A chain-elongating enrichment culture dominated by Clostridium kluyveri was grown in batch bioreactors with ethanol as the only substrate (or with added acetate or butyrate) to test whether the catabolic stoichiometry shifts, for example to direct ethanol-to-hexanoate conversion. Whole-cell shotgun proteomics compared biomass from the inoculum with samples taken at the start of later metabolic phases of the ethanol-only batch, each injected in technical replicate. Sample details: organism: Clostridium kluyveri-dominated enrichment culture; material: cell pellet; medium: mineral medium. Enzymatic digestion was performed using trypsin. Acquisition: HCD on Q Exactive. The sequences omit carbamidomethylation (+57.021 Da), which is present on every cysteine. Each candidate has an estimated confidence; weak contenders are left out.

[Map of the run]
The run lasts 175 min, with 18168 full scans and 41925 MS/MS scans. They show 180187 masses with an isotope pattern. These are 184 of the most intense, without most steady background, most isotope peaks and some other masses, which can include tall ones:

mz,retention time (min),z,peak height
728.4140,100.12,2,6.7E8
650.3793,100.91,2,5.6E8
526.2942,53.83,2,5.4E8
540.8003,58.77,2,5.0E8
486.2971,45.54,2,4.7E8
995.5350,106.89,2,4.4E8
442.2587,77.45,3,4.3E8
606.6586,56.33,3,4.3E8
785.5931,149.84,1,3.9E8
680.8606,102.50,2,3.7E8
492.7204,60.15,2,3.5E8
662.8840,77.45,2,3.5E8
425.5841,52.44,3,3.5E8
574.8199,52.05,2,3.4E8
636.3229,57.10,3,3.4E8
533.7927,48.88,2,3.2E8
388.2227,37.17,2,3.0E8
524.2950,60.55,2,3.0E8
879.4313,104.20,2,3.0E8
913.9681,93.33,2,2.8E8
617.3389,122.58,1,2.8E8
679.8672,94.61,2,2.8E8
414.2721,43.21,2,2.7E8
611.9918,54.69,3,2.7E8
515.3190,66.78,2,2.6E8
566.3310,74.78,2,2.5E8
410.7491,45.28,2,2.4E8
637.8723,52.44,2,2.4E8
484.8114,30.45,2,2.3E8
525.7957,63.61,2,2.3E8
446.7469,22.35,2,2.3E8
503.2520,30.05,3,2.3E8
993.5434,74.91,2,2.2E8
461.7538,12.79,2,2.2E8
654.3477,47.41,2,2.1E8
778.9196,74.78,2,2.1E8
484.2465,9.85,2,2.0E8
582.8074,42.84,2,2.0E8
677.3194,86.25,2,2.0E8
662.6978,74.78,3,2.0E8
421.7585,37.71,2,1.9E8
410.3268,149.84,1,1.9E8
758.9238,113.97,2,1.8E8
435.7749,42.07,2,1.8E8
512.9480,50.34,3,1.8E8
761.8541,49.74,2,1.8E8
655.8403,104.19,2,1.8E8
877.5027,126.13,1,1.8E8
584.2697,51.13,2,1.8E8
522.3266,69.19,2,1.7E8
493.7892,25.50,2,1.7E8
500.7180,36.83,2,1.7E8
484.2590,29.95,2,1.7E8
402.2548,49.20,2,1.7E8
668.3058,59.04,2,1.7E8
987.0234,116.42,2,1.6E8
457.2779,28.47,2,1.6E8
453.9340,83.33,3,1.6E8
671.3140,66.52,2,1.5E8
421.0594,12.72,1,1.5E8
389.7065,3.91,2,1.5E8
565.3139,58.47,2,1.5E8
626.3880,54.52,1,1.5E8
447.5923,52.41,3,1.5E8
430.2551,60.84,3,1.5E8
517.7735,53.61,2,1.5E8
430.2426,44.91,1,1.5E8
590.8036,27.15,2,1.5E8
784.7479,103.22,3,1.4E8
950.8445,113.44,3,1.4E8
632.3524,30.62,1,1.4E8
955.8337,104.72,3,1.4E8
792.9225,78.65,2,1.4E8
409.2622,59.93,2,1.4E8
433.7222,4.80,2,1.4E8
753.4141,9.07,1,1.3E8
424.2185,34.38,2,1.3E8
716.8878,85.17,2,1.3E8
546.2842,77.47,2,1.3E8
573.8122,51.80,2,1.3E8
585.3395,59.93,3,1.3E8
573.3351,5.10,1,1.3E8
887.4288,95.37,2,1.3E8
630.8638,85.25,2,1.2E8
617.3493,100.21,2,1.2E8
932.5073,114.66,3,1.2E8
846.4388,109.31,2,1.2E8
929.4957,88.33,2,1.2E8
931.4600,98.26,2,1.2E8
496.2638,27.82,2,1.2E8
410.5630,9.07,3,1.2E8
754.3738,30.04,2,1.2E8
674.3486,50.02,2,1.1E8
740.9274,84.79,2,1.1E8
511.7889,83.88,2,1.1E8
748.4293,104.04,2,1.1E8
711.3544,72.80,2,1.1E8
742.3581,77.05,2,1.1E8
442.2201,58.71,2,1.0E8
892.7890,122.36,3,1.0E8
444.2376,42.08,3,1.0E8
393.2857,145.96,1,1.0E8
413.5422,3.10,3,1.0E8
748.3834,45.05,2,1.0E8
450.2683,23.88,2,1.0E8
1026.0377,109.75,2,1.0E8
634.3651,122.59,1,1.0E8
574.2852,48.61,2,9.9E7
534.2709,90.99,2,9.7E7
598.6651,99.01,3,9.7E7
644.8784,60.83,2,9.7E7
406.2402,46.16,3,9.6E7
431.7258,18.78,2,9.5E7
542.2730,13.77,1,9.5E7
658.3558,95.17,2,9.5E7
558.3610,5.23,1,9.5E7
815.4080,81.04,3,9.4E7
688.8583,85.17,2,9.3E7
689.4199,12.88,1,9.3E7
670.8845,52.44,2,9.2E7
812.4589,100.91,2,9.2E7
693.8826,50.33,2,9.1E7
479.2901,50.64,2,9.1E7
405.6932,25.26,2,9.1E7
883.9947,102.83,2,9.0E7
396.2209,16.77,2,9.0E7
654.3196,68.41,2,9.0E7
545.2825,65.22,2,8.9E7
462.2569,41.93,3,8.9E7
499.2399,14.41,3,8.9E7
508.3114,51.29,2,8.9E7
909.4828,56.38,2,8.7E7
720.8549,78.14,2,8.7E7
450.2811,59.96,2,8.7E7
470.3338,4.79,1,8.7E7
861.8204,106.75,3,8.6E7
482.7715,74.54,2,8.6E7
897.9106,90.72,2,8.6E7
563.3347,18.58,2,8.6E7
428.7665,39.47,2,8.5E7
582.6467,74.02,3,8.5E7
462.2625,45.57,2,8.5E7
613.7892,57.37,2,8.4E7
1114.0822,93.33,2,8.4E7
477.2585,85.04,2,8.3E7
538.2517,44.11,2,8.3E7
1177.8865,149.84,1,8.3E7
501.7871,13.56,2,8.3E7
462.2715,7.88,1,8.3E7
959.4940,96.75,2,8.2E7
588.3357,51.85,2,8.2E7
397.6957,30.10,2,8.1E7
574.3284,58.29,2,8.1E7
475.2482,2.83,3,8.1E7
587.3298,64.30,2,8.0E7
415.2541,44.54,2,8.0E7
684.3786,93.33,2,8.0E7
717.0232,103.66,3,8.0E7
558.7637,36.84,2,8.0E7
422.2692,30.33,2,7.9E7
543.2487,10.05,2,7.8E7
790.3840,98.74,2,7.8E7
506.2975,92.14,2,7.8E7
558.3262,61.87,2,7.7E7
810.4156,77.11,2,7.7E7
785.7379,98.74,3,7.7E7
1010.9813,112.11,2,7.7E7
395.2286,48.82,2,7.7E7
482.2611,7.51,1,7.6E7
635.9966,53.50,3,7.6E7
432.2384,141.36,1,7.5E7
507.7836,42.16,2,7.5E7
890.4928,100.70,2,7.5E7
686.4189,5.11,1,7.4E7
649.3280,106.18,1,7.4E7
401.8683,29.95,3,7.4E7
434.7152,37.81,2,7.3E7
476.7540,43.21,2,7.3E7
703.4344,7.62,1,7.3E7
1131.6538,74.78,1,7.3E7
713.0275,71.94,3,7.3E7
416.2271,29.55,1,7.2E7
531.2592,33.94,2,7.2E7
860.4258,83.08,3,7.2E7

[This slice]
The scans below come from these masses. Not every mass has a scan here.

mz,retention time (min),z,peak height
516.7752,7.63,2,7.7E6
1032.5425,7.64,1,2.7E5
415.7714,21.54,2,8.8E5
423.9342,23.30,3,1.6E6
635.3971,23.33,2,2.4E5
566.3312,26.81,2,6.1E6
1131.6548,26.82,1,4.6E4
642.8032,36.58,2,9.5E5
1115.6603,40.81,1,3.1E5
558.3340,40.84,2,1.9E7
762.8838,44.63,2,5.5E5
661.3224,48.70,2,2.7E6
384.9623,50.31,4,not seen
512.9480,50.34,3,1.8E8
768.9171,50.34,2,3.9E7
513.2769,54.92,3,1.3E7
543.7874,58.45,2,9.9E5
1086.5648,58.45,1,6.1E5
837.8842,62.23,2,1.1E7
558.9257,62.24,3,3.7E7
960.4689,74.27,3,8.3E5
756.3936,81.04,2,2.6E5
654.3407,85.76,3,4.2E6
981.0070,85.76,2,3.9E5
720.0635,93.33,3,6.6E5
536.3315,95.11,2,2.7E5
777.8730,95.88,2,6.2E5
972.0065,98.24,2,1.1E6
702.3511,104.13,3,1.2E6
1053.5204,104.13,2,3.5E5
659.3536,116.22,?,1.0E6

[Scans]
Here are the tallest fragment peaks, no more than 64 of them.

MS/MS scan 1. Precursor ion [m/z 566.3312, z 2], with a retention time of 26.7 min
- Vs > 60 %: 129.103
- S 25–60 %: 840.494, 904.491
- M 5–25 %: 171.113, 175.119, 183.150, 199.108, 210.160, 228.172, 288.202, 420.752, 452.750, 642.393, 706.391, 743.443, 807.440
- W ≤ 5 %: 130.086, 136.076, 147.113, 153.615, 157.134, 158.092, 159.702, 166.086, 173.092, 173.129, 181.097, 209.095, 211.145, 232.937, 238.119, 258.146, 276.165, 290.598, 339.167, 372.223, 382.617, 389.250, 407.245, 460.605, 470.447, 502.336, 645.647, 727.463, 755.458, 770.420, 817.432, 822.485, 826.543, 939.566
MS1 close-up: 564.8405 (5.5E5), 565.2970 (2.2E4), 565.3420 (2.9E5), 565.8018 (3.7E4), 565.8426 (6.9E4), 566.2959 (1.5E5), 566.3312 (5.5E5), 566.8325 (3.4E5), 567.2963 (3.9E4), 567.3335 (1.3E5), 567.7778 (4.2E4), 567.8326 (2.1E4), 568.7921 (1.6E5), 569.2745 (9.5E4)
Possible sequences:
- KVPTGM(ox)LITR (firm, 99%)
Identified fragments:
mz,ion
158.092,y1-NH3
175.119,y1
210.160,b2-H2O
211.145,b2-NH3
228.172,b2
276.165,y2
372.223,y3-NH3
389.250,y3
420.752,y8-CH4SO²⁺
452.750,y8²⁺
502.336,y4
642.393,y6-CH4SO
706.391,y6
743.443,y7-CH4SO
807.440,y7
840.494,y8-CH4SO
904.491,y8
939.566,y9-CH4SO

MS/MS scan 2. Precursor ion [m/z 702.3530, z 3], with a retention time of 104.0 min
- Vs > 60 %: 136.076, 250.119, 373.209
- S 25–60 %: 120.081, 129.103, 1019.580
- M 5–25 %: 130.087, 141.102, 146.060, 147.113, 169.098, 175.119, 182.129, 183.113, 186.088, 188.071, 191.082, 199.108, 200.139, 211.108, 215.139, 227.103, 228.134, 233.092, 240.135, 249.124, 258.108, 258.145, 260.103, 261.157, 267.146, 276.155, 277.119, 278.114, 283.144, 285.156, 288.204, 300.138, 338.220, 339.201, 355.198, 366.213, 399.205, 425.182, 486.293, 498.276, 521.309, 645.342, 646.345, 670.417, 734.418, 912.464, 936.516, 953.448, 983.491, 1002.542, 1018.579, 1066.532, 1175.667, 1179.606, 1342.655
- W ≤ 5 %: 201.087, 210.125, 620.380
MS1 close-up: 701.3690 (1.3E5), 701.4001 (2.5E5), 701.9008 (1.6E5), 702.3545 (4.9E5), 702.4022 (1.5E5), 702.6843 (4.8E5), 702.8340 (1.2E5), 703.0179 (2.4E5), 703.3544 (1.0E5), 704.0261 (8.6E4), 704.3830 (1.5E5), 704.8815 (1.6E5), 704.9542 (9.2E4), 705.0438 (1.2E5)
Possible sequences:
- NYFEIGQM(ox)GIEHALIPEK (good, 90%)
Identified fragments:
mz,ion
120.081,Imm-F
129.103,y1-H2O
130.087,y1-NH3
136.076,Imm-Y
147.113,y1
186.088,internal-GQ
199.108,internal-PE-CO
227.103,internal-PE
249.124,internal-FE-CO
250.119,a2
258.145,y2-H2O
260.103,b2-H2O
276.155,y2
277.119,internal-FE
278.114,b2
355.198,y3-H2O
373.209,y3
425.182,b3
486.293,y4
670.417,y6
936.516,y8

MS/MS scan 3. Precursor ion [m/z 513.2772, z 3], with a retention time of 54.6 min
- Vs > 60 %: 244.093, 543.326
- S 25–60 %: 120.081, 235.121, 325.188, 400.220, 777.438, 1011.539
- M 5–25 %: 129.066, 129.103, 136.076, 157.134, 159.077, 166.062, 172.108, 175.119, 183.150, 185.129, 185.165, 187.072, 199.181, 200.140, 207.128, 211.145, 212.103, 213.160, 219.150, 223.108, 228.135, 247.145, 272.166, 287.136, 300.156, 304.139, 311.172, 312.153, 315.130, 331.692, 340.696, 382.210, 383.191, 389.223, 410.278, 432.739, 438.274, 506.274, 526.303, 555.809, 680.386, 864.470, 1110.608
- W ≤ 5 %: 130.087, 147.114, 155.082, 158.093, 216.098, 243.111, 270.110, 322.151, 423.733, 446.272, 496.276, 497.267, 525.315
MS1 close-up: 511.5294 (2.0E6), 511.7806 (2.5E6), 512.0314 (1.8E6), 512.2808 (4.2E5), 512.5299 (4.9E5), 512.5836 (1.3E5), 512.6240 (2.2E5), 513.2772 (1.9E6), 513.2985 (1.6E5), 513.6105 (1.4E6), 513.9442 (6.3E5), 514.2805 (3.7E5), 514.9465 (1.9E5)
Possible sequences:
- AGN(deam)AIVFSPHPTAVR (firm, 98%)
Identified fragments:
mz,ion
120.081,Imm-F
129.066,b2
157.134,internal-AI-CO
158.093,y1-NH3
159.077,internal-N(deam)A-CO
175.119,y1
185.129,internal-AI
185.165,internal-IV-CO
187.072,internal-N(deam)A
213.160,internal-IV
216.098,a3
219.150,internal-VF-CO
235.121,internal-PH
244.093,b3
247.145,internal-VF
272.166,y5²⁺
287.136,a4
300.156,internal-N(deam)AI
304.139,internal-SPH-H2O
315.130,b4
322.151,internal-SPH
331.692,y6-H2O²⁺
340.696,y6²⁺
389.223,y7²⁺
423.733,y8-H2O²⁺
432.739,y8²⁺
446.272,y4
497.267,y9-H2O²⁺
506.274,y9²⁺
525.315,y5-H2O
526.303,y5-NH3
543.326,y5
555.809,y10²⁺
680.386,y6
777.438,y7
864.470,y8
1011.539,y9
1110.608,y10

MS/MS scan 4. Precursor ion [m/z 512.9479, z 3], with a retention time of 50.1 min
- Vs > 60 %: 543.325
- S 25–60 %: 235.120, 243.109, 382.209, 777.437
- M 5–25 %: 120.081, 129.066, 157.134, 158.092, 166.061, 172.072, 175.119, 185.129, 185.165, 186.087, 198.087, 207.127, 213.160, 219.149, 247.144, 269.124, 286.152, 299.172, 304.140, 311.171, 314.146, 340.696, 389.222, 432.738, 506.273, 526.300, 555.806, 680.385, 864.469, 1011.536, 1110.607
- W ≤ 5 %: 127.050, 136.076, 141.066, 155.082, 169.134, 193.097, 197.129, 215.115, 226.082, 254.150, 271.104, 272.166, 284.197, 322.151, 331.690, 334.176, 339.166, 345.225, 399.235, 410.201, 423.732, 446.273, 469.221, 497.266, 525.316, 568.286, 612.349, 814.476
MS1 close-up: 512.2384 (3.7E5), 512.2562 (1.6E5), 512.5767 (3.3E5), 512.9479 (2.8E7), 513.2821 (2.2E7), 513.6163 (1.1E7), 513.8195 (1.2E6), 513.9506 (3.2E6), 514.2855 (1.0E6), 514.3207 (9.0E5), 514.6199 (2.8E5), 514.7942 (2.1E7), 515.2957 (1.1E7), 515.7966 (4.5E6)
Against scan 3, this peptide measures about 0.99 Da lighter. Shared peaks include that scan's y7, y7²⁺, y8, y8²⁺, y9, y9²⁺, y10 and y10²⁺. Shifted by that mass: scan 3's b3 to 243.109, b4 to 314.146.
Possible sequences:
- AGNAIVFSPHPTAVR (firm, 99%)
Identified fragments:
mz,ion
120.081,Imm-F
129.066,b2
157.134,internal-AI-CO
158.092,y1-NH3
172.072,internal-GN
175.119,y1
185.129,internal-AI
185.165,internal-IV-CO
186.087,internal-NA
213.160,internal-IV
215.115,a3
219.149,internal-VF-CO
226.082,b3-NH3
235.120,internal-PH
243.109,b3
247.144,internal-VF
272.166,y5²⁺
284.197,internal-AIV
286.152,a4
299.172,internal-NAI
304.140,internal-SPH-H2O
314.146,b4
322.151,internal-SPH
331.690,y6-H2O²⁺
334.176,internal-VFS
340.696,y6²⁺
345.225,y3
389.222,y7²⁺
410.201,b5-NH3
423.732,y8-H2O²⁺
432.738,y8²⁺
446.273,y4
469.221,internal-FSPH
497.266,y9-H2O²⁺
506.273,y9²⁺
525.316,y5-H2O
526.300,b6
543.325,y5
555.806,y10²⁺
612.349,y11²⁺
680.385,y6
777.437,y7
864.469,y8
1011.536,y9
1110.607,y10

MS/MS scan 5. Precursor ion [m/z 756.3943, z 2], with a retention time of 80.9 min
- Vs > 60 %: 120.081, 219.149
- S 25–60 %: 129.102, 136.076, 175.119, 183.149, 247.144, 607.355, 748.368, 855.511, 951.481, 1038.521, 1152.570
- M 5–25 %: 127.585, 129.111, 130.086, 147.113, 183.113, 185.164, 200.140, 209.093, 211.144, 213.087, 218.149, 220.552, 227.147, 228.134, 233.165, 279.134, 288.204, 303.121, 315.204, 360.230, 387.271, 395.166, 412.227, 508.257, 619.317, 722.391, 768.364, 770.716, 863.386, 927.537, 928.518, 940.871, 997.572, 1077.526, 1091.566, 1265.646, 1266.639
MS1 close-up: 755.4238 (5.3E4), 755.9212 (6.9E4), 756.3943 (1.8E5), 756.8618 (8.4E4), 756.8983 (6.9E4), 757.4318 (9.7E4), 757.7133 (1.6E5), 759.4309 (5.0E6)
Possible sequences:
- VFLNSTQDGYVLR (firm, 99%)
Identified fragments:
mz,ion
120.081,Imm-F
136.076,Imm-Y
175.119,y1
200.140,internal-LN-CO
219.149,a2
228.134,internal-LN
247.144,b2
288.204,y2
360.230,b3
387.271,y3
607.355,y5
722.391,y6
951.481,y8
1038.521,y9
1152.570,y10
1265.646,y11
1266.639,y11 iso1

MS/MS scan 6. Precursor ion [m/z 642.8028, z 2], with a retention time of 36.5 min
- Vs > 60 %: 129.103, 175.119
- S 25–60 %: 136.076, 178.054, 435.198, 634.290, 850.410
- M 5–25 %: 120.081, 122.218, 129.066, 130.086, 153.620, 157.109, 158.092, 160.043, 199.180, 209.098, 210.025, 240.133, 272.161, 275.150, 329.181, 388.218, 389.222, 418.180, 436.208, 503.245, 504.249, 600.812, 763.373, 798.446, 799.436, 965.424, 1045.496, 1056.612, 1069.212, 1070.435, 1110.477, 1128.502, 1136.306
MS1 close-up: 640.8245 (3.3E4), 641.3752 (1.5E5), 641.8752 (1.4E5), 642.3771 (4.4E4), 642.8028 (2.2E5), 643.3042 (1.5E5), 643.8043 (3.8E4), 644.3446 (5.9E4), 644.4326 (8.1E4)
Possible sequences:
- RYDGLTSEGMR (fair, 80%)
Identified fragments:
mz,ion
136.076,Imm-Y
157.109,y1-H2O
158.092,y1-NH3
175.119,y1
272.161,internal-GLT
435.198,b3
634.290,parent-NH3²⁺
850.410,y8
965.424,y9
1110.477,b10
1128.502,y10

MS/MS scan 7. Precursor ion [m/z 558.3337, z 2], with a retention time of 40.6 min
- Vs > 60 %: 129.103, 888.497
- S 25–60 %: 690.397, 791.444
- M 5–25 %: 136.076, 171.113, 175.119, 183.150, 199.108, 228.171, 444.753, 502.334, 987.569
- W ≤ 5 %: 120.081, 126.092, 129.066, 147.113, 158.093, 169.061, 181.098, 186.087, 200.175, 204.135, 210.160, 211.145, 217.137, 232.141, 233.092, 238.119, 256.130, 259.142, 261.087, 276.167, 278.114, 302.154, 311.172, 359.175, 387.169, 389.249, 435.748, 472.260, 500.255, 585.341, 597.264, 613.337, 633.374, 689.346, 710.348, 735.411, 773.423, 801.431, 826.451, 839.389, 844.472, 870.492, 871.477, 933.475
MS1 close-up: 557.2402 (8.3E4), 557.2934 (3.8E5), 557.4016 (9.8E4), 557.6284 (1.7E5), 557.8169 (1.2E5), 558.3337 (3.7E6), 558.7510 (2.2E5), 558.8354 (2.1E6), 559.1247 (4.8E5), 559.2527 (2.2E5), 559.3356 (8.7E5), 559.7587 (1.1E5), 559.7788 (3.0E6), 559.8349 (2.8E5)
Compared with scan 1, this peptide measures about 15.99 Da lighter. The peaks in common include that scan's b2, y1, y2, y3 and y4. Shifted by that mass, divided by the ion's charge: that scan's y6 to 690.397, y7 to 791.444, y8 to 888.497, y8²⁺ to 444.753.
Possible sequences:
- KVPTGMLITR (firm, 99%)
Identified fragments:
mz,ion
158.093,y1-NH3
171.113,internal-PT-CO
175.119,y1
181.098,internal-PT-H2O
199.108,internal-PT
200.175,a2
210.160,b2-H2O
211.145,b2-NH3
228.171,b2
238.119,internal-PTG-H2O
256.130,internal-PTG
259.142,y2-NH3
276.167,y2
302.154,internal-GML
387.169,internal-PTGM
389.249,y3
435.748,y8-H2O²⁺
444.753,y8²⁺
500.255,internal-PTGML
502.334,y4
613.337,internal-PTGMLI
633.374,y5
690.397,y6
791.444,y7
870.492,y8-H2O
871.477,y8-NH3
888.497,y8
987.569,y9

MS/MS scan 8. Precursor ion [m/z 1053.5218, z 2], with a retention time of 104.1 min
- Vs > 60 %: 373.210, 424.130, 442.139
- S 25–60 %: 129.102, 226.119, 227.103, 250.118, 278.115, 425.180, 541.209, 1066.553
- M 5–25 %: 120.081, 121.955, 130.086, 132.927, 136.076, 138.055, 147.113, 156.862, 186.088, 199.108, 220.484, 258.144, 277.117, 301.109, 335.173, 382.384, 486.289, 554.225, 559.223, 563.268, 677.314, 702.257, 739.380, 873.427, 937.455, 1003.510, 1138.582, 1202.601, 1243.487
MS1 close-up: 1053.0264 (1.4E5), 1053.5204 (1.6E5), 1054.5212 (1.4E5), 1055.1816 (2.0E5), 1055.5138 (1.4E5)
Possible sequences:
- NYFEIGQM(ox)GIEHALIPEK isolated at M+1 (good, 85%)
Identified fragments:
mz,ion
120.081,Imm-F
129.102,y1-H2O
130.086,y1-NH3
136.076,Imm-Y
147.113,y1
250.118,a2
258.144,y2-H2O
278.115,b2
373.210,y3
425.180,b3
486.289,y4
554.225,b4

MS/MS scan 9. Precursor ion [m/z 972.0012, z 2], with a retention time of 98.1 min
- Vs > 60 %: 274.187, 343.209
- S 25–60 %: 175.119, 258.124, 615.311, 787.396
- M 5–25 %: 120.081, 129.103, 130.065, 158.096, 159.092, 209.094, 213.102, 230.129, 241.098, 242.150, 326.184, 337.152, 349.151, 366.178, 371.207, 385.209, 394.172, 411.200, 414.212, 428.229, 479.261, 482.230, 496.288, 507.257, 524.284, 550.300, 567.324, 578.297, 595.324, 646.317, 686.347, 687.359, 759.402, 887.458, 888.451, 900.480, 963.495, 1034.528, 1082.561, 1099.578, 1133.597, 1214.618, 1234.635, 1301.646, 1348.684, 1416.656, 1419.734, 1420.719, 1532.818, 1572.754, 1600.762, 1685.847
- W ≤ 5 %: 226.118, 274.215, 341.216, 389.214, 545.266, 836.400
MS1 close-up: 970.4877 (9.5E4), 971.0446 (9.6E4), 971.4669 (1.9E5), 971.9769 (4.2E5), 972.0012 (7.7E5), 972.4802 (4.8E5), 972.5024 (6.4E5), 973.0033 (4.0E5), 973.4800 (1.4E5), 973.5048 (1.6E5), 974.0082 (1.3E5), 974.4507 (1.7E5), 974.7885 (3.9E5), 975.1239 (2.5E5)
Possible sequences:
- KN(-nh3)GQIANTVFQITSDPAR (fair, 70%)
Identified fragments:
mz,ion
120.081,Imm-F
175.119,y1
209.094,b2-NH3
226.118,b2
242.150,internal-QI
326.184,y3-NH3
343.209,y3
394.172,b4-NH3
411.200,b4
496.288,a5
507.257,b5-NH3
524.284,b5
545.266,y5
567.324,a6
578.297,b6-NH3
595.324,b6
646.317,y6
759.402,y7
887.458,y8
963.495,parent-NH3²⁺
1034.528,y9
1133.597,y10
1234.635,y11
1348.684,y12
1419.734,y13
1532.818,y14

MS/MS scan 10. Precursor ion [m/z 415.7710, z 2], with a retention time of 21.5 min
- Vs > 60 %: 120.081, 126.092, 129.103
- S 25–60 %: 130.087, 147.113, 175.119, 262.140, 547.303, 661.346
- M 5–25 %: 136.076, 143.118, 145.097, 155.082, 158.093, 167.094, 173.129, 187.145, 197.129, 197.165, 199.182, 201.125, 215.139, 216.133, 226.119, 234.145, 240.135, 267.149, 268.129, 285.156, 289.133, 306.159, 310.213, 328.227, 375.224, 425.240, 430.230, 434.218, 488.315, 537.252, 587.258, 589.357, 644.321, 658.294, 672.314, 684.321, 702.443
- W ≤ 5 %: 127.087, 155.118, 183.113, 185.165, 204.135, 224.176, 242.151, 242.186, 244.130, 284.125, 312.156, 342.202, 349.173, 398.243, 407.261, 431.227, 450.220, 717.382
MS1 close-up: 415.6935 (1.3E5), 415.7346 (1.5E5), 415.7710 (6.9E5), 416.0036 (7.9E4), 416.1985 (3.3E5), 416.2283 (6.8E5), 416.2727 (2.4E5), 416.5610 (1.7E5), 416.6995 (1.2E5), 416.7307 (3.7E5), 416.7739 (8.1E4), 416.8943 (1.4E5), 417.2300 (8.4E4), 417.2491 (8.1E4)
Possible sequences:
- KLTLIDK (firm, 99%)
Identified fragments:
mz,ion
129.103,y1-H2O
130.087,y1-NH3
147.113,y1
224.176,b2-H2O
242.186,b2
244.130,y2-H2O
262.140,y2
375.224,y3
407.261,parent-NH3²⁺
589.357,y5
702.443,y6

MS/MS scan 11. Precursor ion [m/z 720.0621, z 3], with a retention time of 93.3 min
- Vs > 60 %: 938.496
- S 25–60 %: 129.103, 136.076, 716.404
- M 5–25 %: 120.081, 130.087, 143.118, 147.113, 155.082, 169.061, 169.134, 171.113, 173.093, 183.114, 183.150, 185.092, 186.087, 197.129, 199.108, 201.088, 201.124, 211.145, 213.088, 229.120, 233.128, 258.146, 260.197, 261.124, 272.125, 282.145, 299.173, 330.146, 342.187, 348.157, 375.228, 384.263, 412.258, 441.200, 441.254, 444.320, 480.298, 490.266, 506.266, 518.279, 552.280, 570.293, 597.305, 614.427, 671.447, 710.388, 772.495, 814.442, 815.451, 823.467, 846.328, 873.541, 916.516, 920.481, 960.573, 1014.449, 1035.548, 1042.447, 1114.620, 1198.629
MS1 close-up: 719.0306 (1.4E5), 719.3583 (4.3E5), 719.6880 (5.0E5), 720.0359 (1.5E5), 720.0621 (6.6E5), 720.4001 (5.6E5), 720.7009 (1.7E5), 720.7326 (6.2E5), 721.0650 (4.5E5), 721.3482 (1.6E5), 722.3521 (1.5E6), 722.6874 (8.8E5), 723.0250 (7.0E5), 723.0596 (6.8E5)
Possible sequences:
- EVIRPVEN(deam)PYSTTGGIAILK (firm, 99%)
Identified fragments:
mz,ion
129.103,y1-H2O
130.087,y1-NH3
136.076,Imm-Y
143.118,internal-GI-CO
147.113,y1
169.134,internal-PV-CO
171.113,internal-GI
185.092,internal-N(deam)P-CO
197.129,internal-PV
201.124,a2
213.088,internal-N(deam)P
229.120,b2
233.128,internal-PY-CO
260.197,y2
261.124,internal-PY
299.173,internal-GGIA
330.146,internal-PYS-H2O
348.157,internal-PYS
441.200,internal-PVEN(deam)
444.320,y4
480.298,b4-H2O
518.279,b9²⁺
614.427,y6
671.447,y7
772.495,y8
823.467,b7
873.541,y9
920.481,b8-H2O
938.496,b8
960.573,y10
1035.548,b9

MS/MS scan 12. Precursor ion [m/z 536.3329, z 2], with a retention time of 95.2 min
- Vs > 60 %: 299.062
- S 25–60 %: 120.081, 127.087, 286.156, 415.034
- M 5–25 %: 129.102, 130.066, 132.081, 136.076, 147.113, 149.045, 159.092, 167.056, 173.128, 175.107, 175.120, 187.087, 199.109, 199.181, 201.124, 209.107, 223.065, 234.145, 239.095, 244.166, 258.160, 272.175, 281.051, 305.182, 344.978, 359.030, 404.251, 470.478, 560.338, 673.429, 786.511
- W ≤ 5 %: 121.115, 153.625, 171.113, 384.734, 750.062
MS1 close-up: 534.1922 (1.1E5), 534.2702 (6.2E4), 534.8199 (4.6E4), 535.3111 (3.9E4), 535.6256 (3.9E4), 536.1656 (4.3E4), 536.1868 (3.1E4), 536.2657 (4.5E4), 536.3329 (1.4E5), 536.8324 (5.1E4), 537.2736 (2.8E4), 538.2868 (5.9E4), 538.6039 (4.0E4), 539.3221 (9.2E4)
Possible sequences:
- VWLIGVVASK (firm, 99%)
Identified fragments:
mz,ion
129.102,y1-H2O
147.113,y1
159.092,Imm-W
234.145,y2
258.160,a2
286.156,b2
305.182,y3
404.251,y4
560.338,y6
673.429,y7
786.511,y8

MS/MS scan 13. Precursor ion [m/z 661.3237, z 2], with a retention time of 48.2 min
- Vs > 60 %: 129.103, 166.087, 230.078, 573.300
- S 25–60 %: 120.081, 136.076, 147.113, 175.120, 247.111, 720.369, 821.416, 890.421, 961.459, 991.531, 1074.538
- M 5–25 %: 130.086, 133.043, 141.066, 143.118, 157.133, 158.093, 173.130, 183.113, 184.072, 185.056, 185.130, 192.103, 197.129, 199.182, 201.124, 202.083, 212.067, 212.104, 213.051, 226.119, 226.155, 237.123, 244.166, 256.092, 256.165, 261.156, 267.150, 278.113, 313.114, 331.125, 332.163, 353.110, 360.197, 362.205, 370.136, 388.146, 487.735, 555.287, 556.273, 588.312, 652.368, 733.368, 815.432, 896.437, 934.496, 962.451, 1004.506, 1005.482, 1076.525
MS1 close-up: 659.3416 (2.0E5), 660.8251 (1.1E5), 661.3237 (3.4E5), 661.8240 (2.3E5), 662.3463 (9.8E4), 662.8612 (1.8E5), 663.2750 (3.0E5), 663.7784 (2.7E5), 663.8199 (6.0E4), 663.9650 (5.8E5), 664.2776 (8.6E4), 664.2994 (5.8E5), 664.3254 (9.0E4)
Possible sequences:
- NDTGITFPNTNK (firm, 99%)
Identified fragments:
mz,ion
120.081,Imm-F
129.103,y1-H2O
130.086,y1-NH3
147.113,y1
202.083,a2
212.067,b2-H2O
212.104,internal-PN
213.051,b2-NH3
230.078,b2
261.156,y2
313.114,b3-H2O
331.125,b3
362.205,y3
370.136,b4-H2O
388.146,b4
555.287,y5-H2O
556.273,y5-NH3
573.300,y5
720.369,y6
821.416,y7
934.496,y8
991.531,y9

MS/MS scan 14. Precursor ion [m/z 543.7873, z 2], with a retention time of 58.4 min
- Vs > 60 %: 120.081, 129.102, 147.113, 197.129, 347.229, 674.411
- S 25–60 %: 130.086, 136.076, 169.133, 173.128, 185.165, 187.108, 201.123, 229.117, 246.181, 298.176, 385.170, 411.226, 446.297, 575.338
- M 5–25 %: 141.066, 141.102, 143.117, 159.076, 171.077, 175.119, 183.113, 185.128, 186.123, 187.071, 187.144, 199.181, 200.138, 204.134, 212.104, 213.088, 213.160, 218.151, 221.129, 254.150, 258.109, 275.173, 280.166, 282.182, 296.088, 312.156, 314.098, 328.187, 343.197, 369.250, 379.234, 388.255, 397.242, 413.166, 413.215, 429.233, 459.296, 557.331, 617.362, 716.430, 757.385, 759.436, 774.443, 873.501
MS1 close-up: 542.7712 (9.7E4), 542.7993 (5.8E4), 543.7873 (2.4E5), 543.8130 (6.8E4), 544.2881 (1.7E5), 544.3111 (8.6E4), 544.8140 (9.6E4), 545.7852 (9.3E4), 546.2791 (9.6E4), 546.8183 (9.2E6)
Possible sequences:
- (pyro)-QSDVVEVTVK (firm, 99%)
Identified fragments:
mz,ion
129.102,y1-H2O
130.086,y1-NH3
147.113,y1
171.077,a2
246.181,y2
296.088,b3-H2O
314.098,b3
328.187,internal-VVE
347.229,y3
385.170,a4
413.166,b4
429.233,internal-VEVT
446.297,y4
557.331,y5-H2O
575.338,y5
674.411,y6

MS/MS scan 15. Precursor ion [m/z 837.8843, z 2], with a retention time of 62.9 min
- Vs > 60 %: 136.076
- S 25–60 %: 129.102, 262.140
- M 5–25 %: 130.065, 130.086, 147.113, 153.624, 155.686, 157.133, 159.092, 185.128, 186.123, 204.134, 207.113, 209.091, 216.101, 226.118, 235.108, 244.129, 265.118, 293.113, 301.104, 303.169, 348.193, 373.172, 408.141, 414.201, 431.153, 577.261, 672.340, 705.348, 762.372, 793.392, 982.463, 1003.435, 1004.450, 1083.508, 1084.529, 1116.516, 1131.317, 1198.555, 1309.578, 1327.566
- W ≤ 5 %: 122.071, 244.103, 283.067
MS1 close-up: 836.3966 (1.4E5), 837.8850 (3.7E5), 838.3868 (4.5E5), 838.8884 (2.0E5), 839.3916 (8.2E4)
Possible sequences:
- LAYEDTGYGKWEDK (firm, 99%)
Identified fragments:
mz,ion
129.102,y1-H2O
130.086,y1-NH3
136.076,Imm-Y
147.113,y1
157.133,a2
159.092,Imm-W
185.128,b2
186.123,internal-GK
207.113,internal-AY-CO
235.108,internal-AY
244.129,y2-H2O
262.140,y2
265.118,internal-YE-CO
293.113,internal-YE
348.193,b3
373.172,y3-H2O
408.141,internal-YED
431.153,internal-WED
577.261,y4
705.348,y5
762.372,y6
982.463,y8
1083.508,y9
1309.578,y11-H2O
1327.566,y11

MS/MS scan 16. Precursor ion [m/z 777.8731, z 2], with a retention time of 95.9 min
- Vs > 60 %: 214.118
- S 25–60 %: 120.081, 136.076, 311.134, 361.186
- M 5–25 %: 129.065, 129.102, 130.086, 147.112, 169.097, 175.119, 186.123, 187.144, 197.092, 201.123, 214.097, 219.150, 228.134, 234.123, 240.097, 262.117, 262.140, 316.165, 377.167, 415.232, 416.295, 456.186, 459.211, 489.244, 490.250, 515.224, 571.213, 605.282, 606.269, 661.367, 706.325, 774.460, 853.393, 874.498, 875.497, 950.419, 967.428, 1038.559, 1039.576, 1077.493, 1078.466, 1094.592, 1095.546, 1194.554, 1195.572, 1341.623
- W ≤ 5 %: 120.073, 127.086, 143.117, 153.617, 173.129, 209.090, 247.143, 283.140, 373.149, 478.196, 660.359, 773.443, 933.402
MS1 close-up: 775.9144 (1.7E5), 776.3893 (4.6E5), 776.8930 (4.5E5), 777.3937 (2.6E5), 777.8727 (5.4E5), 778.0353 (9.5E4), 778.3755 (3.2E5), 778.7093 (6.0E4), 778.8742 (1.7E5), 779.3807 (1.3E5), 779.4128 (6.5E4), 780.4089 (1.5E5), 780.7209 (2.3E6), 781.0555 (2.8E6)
Possible sequences:
- VNFVQNFTDIDDK (firm, 99%)
Identified fragments:
mz,ion
120.081,Imm-F
129.102,y1-H2O
130.086,y1-NH3
147.112,y1
186.123,a2
197.092,b2-NH3
214.118,b2
219.150,internal-FV-CO
228.134,internal-VQ
234.123,internal-NF-CO
247.143,internal-FV
262.117,internal-NF
262.140,y2
361.186,b3
377.167,y3
478.196,internal-NFTD
489.244,internal-NFVQ
490.250,y4
605.282,y5
706.325,y6
853.393,y7
967.428,y8
1077.493,y9-H2O
1078.466,y9-NH3
1194.554,y10
1341.623,y11

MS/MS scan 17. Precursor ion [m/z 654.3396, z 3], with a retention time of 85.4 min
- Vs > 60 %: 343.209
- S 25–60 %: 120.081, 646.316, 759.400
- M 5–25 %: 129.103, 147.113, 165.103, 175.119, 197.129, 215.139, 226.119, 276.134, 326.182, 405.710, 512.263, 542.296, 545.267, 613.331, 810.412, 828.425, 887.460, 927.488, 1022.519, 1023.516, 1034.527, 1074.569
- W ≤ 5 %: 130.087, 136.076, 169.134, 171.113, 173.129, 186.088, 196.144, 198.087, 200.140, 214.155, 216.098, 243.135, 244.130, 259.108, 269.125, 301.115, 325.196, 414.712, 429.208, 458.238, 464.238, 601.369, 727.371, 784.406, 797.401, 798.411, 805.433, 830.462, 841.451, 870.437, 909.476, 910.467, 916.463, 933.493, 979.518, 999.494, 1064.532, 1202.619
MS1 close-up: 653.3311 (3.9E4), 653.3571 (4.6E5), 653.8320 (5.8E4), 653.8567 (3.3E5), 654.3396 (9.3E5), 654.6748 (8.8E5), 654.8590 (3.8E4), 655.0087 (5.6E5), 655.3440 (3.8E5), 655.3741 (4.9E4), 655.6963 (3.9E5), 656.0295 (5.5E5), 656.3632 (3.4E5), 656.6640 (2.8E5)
Possible sequences:
- KN(deam)GQIANTVFQITSDPAR (firm, 98%)
Identified fragments:
mz,ion
120.081,Imm-F
175.119,y1
186.088,internal-GQ
197.129,internal-IT-H2O
198.087,internal-NT-H2O
215.139,internal-IT
216.098,internal-NT
226.119,b2-H2O
244.130,b2
276.134,internal-FQ
301.115,internal-N(deam)GQ
325.196,y3-H2O
326.182,y3-NH3
343.209,y3
405.710,b8-H2O²⁺
414.712,b8²⁺
429.208,b4
458.238,y4
542.296,b5
545.267,y5
613.331,b6
646.316,y6
727.371,b7
759.400,y7
810.412,b8-H2O
828.425,b8
870.437,y8-NH3
887.460,y8
909.476,b9-H2O
910.467,b9-NH3
927.488,b9
1034.527,y9
1074.569,b10
1202.619,b11

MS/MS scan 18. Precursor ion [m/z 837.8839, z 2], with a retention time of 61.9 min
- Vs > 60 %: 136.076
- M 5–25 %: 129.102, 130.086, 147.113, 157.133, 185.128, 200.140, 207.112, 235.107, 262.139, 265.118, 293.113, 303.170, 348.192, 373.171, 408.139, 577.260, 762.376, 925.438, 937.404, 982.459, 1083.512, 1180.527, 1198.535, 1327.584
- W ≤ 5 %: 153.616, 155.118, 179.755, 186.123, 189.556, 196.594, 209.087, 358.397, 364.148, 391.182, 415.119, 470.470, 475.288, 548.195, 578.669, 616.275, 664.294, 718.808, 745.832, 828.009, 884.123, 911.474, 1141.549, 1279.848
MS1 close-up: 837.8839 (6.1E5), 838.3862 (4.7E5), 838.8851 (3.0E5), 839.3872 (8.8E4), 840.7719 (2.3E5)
Same precursor as scan 15. Recurring here: scan 15's b3, y1, y2, y4, y6, y8, y9 and y11.
Possible sequences:
- LAYEDTGYGKWEDK (firm, 99%)
Identified fragments:
mz,ion
129.102,y1-H2O
130.086,y1-NH3
136.076,Imm-Y
147.113,y1
157.133,a2
185.128,b2
186.123,internal-GK
207.112,internal-AY-CO
235.107,internal-AY
262.139,y2
265.118,internal-YE-CO
293.113,internal-YE
348.192,b3
364.148,internal-AYE
373.171,y3-H2O
391.182,y3
408.139,internal-YED
577.260,y4
664.294,y11²⁺
745.832,y12²⁺
762.376,y6
925.438,y7
982.459,y8
1083.512,y9
1180.527,y10-H2O
1198.535,y10
1327.584,y11

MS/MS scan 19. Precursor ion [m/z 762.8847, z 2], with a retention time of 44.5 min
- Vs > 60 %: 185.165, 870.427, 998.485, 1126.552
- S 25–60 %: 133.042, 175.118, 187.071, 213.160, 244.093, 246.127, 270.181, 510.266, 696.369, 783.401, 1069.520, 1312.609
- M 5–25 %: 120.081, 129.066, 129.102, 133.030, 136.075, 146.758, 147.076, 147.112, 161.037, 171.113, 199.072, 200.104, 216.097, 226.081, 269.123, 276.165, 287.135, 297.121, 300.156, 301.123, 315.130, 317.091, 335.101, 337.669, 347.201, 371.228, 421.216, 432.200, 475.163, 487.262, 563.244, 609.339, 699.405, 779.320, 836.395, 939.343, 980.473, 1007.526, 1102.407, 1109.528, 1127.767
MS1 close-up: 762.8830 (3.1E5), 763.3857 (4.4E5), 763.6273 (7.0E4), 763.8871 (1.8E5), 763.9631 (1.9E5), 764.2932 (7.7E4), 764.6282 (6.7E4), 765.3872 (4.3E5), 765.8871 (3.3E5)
Possible sequences:
- VLGEGAQSSSVYATR (firm, 99%)
Identified fragments:
mz,ion
129.066,internal-GA
136.075,Imm-Y
171.113,internal-LG
175.118,y1
185.165,a2
187.071,internal-GE
200.104,internal-AQ
213.160,b2
216.097,internal-QS
226.081,internal-GEG-H2O
244.093,internal-GEG
269.123,internal-AQS-H2O
270.181,b3
276.165,y2
287.135,internal-AQS
300.156,internal-LGE
315.130,internal-GEGA
347.201,y3
510.266,y4
609.339,y5
696.369,y6
783.401,y7
870.427,y8
980.473,y9-H2O
998.485,y9
1069.520,y10
1109.528,y11-NH3
1126.552,y11
1312.609,y13

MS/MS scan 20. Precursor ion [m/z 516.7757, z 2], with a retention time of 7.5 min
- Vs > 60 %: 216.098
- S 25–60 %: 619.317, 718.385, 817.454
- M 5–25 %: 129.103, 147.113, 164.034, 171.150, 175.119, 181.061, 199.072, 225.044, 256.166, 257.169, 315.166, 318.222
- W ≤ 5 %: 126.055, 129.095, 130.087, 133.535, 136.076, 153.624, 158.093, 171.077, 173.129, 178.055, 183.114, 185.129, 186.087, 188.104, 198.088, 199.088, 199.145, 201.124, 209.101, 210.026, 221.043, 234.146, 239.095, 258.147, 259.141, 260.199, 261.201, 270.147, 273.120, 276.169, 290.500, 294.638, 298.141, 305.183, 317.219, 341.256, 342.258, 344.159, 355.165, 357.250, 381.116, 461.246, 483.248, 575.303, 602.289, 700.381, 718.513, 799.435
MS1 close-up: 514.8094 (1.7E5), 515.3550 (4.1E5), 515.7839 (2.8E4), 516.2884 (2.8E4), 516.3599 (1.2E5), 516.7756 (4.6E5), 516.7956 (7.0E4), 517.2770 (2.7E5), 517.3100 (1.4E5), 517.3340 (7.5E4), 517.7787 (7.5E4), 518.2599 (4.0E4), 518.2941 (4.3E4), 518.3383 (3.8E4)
Possible sequences:
- SQVVTGNATR (firm, 99%)
Identified fragments:
mz,ion
158.093,y1-NH3
171.150,internal-VV-CO
173.129,internal-VT-CO
175.119,y1
183.114,internal-VT-H2O
186.087,internal-NA
188.104,a2
198.088,b2-H2O
199.072,b2-NH3
199.145,internal-VV
201.124,internal-VT
216.098,b2
258.147,internal-VTG
259.141,y2-NH3
273.120,internal-TGN
276.169,y2
298.141,b3-NH3
315.166,b3
344.159,internal-TGNA
461.246,y4
602.289,y6-NH3
619.317,y6
700.381,y7-H2O
718.385,y7
817.454,y8

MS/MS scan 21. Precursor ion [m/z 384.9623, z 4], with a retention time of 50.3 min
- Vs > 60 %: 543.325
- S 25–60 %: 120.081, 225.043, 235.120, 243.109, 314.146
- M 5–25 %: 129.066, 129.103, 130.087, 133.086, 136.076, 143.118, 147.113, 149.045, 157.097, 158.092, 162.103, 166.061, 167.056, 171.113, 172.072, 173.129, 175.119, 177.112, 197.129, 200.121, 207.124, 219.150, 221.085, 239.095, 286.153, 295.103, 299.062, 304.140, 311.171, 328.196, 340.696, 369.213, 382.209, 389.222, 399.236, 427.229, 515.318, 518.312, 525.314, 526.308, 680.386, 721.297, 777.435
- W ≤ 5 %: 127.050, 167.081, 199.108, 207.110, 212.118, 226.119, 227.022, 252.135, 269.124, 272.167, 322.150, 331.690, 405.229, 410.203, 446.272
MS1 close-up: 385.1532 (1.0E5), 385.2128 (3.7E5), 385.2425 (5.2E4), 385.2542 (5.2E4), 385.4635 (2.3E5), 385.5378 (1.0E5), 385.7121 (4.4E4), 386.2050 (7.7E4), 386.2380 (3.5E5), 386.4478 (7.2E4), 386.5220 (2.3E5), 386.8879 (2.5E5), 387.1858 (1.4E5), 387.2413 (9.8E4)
The same neutral mass as scan 4, at another charge and at about the same time. Shared peaks include that scan's y1, y4, y5, y5²⁺, y6, y6²⁺, y7 and y7²⁺.
Possible sequences:
- AGNAIVFSPHPTAVR (firm, 99%)
Identified fragments:
mz,ion
120.081,Imm-F
129.066,b2
143.118,internal-AV-CO
158.092,y1-NH3
171.113,internal-AV
172.072,internal-GN
175.119,y1
199.108,internal-PT
207.124,internal-PH-CO
235.120,internal-PH
243.109,b3
272.167,y5²⁺
286.153,a4
304.140,internal-SPH-H2O
314.146,b4
322.150,internal-SPH
328.196,y3-NH3
331.690,y6-H2O²⁺
340.696,y6²⁺
369.213,internal-PTAV
389.222,y7²⁺
399.236,a5
410.203,b5-NH3
427.229,b5
446.272,y4
525.314,y5-H2O
543.325,y5
680.386,y6
777.435,y7

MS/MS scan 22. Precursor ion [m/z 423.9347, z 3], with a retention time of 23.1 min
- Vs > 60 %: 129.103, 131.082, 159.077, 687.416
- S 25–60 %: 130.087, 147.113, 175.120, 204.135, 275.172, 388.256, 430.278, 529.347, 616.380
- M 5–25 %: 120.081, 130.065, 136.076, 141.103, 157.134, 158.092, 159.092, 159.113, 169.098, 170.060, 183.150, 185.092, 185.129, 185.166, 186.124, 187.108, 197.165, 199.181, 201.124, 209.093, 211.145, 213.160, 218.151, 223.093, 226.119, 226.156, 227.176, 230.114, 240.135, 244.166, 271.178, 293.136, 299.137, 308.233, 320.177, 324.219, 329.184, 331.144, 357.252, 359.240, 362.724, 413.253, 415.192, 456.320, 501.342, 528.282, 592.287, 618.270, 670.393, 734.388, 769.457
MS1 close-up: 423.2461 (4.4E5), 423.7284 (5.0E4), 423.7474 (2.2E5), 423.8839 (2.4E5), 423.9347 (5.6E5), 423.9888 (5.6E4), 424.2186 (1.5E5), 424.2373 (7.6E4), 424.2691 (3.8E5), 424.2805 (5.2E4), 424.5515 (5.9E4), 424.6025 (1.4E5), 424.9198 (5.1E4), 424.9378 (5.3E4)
Possible sequences:
- KINKGDIIIAGK (firm, 98%)
Identified fragments:
mz,ion
129.103,y1-H2O
130.087,y1-NH3
147.113,y1
186.124,y2-H2O
187.108,y2-NH3
204.135,y2
271.178,b5²⁺
275.172,y3
320.177,b6-NH3²⁺
388.256,y4
413.253,internal-INKG
415.192,internal-NKGD
501.342,y5
769.457,b7

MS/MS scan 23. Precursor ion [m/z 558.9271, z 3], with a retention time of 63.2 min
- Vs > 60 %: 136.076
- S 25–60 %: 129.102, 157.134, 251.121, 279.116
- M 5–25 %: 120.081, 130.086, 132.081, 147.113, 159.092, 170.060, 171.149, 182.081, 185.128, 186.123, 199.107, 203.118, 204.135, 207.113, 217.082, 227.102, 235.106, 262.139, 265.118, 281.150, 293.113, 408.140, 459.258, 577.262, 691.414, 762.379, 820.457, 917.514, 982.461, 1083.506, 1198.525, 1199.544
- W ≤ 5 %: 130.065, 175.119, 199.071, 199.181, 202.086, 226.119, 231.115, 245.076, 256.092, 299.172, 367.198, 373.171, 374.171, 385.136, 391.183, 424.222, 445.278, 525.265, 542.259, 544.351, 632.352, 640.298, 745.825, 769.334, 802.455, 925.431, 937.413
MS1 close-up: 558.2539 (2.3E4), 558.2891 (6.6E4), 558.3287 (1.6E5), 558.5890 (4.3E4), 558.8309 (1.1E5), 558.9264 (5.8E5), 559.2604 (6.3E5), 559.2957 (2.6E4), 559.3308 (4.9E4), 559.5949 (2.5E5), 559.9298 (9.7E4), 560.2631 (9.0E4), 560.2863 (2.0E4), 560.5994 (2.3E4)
The same neutral mass as scan 15, in a different charge state and at about the same time. Shared peaks include that scan's b2, y1, y2, y4, y6, y8 and y9.
Possible sequences:
- LAYEDTGYGKWEDK (firm, 99%)
Identified fragments:
mz,ion
129.102,y1-H2O
130.086,y1-NH3
136.076,Imm-Y
147.113,y1
157.134,a2
159.092,Imm-W
185.128,b2
262.139,y2
373.171,y3-H2O
391.183,y3
408.140,internal-YED
542.259,y9²⁺
577.262,y4
745.825,y12²⁺
762.379,y6
982.461,y8
1083.506,y9

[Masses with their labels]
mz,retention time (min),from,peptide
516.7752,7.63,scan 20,SQVVTGNATR
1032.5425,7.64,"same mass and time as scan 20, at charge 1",SQVVTGNATR
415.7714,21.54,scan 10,KLTLIDK
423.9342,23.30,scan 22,KINKGDIIIAGK
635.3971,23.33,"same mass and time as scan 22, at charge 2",KINKGDIIIAGK
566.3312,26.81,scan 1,KVPTGM(ox)LITR
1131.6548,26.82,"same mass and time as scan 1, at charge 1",KVPTGM(ox)LITR
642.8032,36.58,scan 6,RYDGLTSEGMR (uncertain)
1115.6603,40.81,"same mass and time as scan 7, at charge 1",KVPTGMLITR
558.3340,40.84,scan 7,KVPTGMLITR
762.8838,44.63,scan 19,VLGEGAQSSSVYATR
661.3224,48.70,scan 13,NDTGITFPNTNK
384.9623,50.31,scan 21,AGNAIVFSPHPTAVR
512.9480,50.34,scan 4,AGNAIVFSPHPTAVR
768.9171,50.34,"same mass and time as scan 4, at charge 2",AGNAIVFSPHPTAVR
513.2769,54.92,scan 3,AGN(deam)AIVFSPHPTAVR
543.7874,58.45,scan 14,(pyro)-QSDVVEVTVK
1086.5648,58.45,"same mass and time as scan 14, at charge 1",(pyro)-QSDVVEVTVK
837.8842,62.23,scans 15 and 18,LAYEDTGYGKWEDK
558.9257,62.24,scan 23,LAYEDTGYGKWEDK
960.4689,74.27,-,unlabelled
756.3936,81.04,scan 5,VFLNSTQDGYVLR
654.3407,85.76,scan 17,KN(deam)GQIANTVFQITSDPAR
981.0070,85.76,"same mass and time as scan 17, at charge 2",KN(deam)GQIANTVFQITSDPAR
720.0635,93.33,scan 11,EVIRPVEN(deam)PYSTTGGIAILK
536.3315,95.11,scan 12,VWLIGVVASK
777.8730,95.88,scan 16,VNFVQNFTDIDDK
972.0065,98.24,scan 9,KN(-nh3)GQIANTVFQITSDPAR (uncertain)
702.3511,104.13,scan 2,NYFEIGQM(ox)GIEHALIPEK
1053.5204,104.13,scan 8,NYFEIGQM(ox)GIEHALIPEK isolated at M+1
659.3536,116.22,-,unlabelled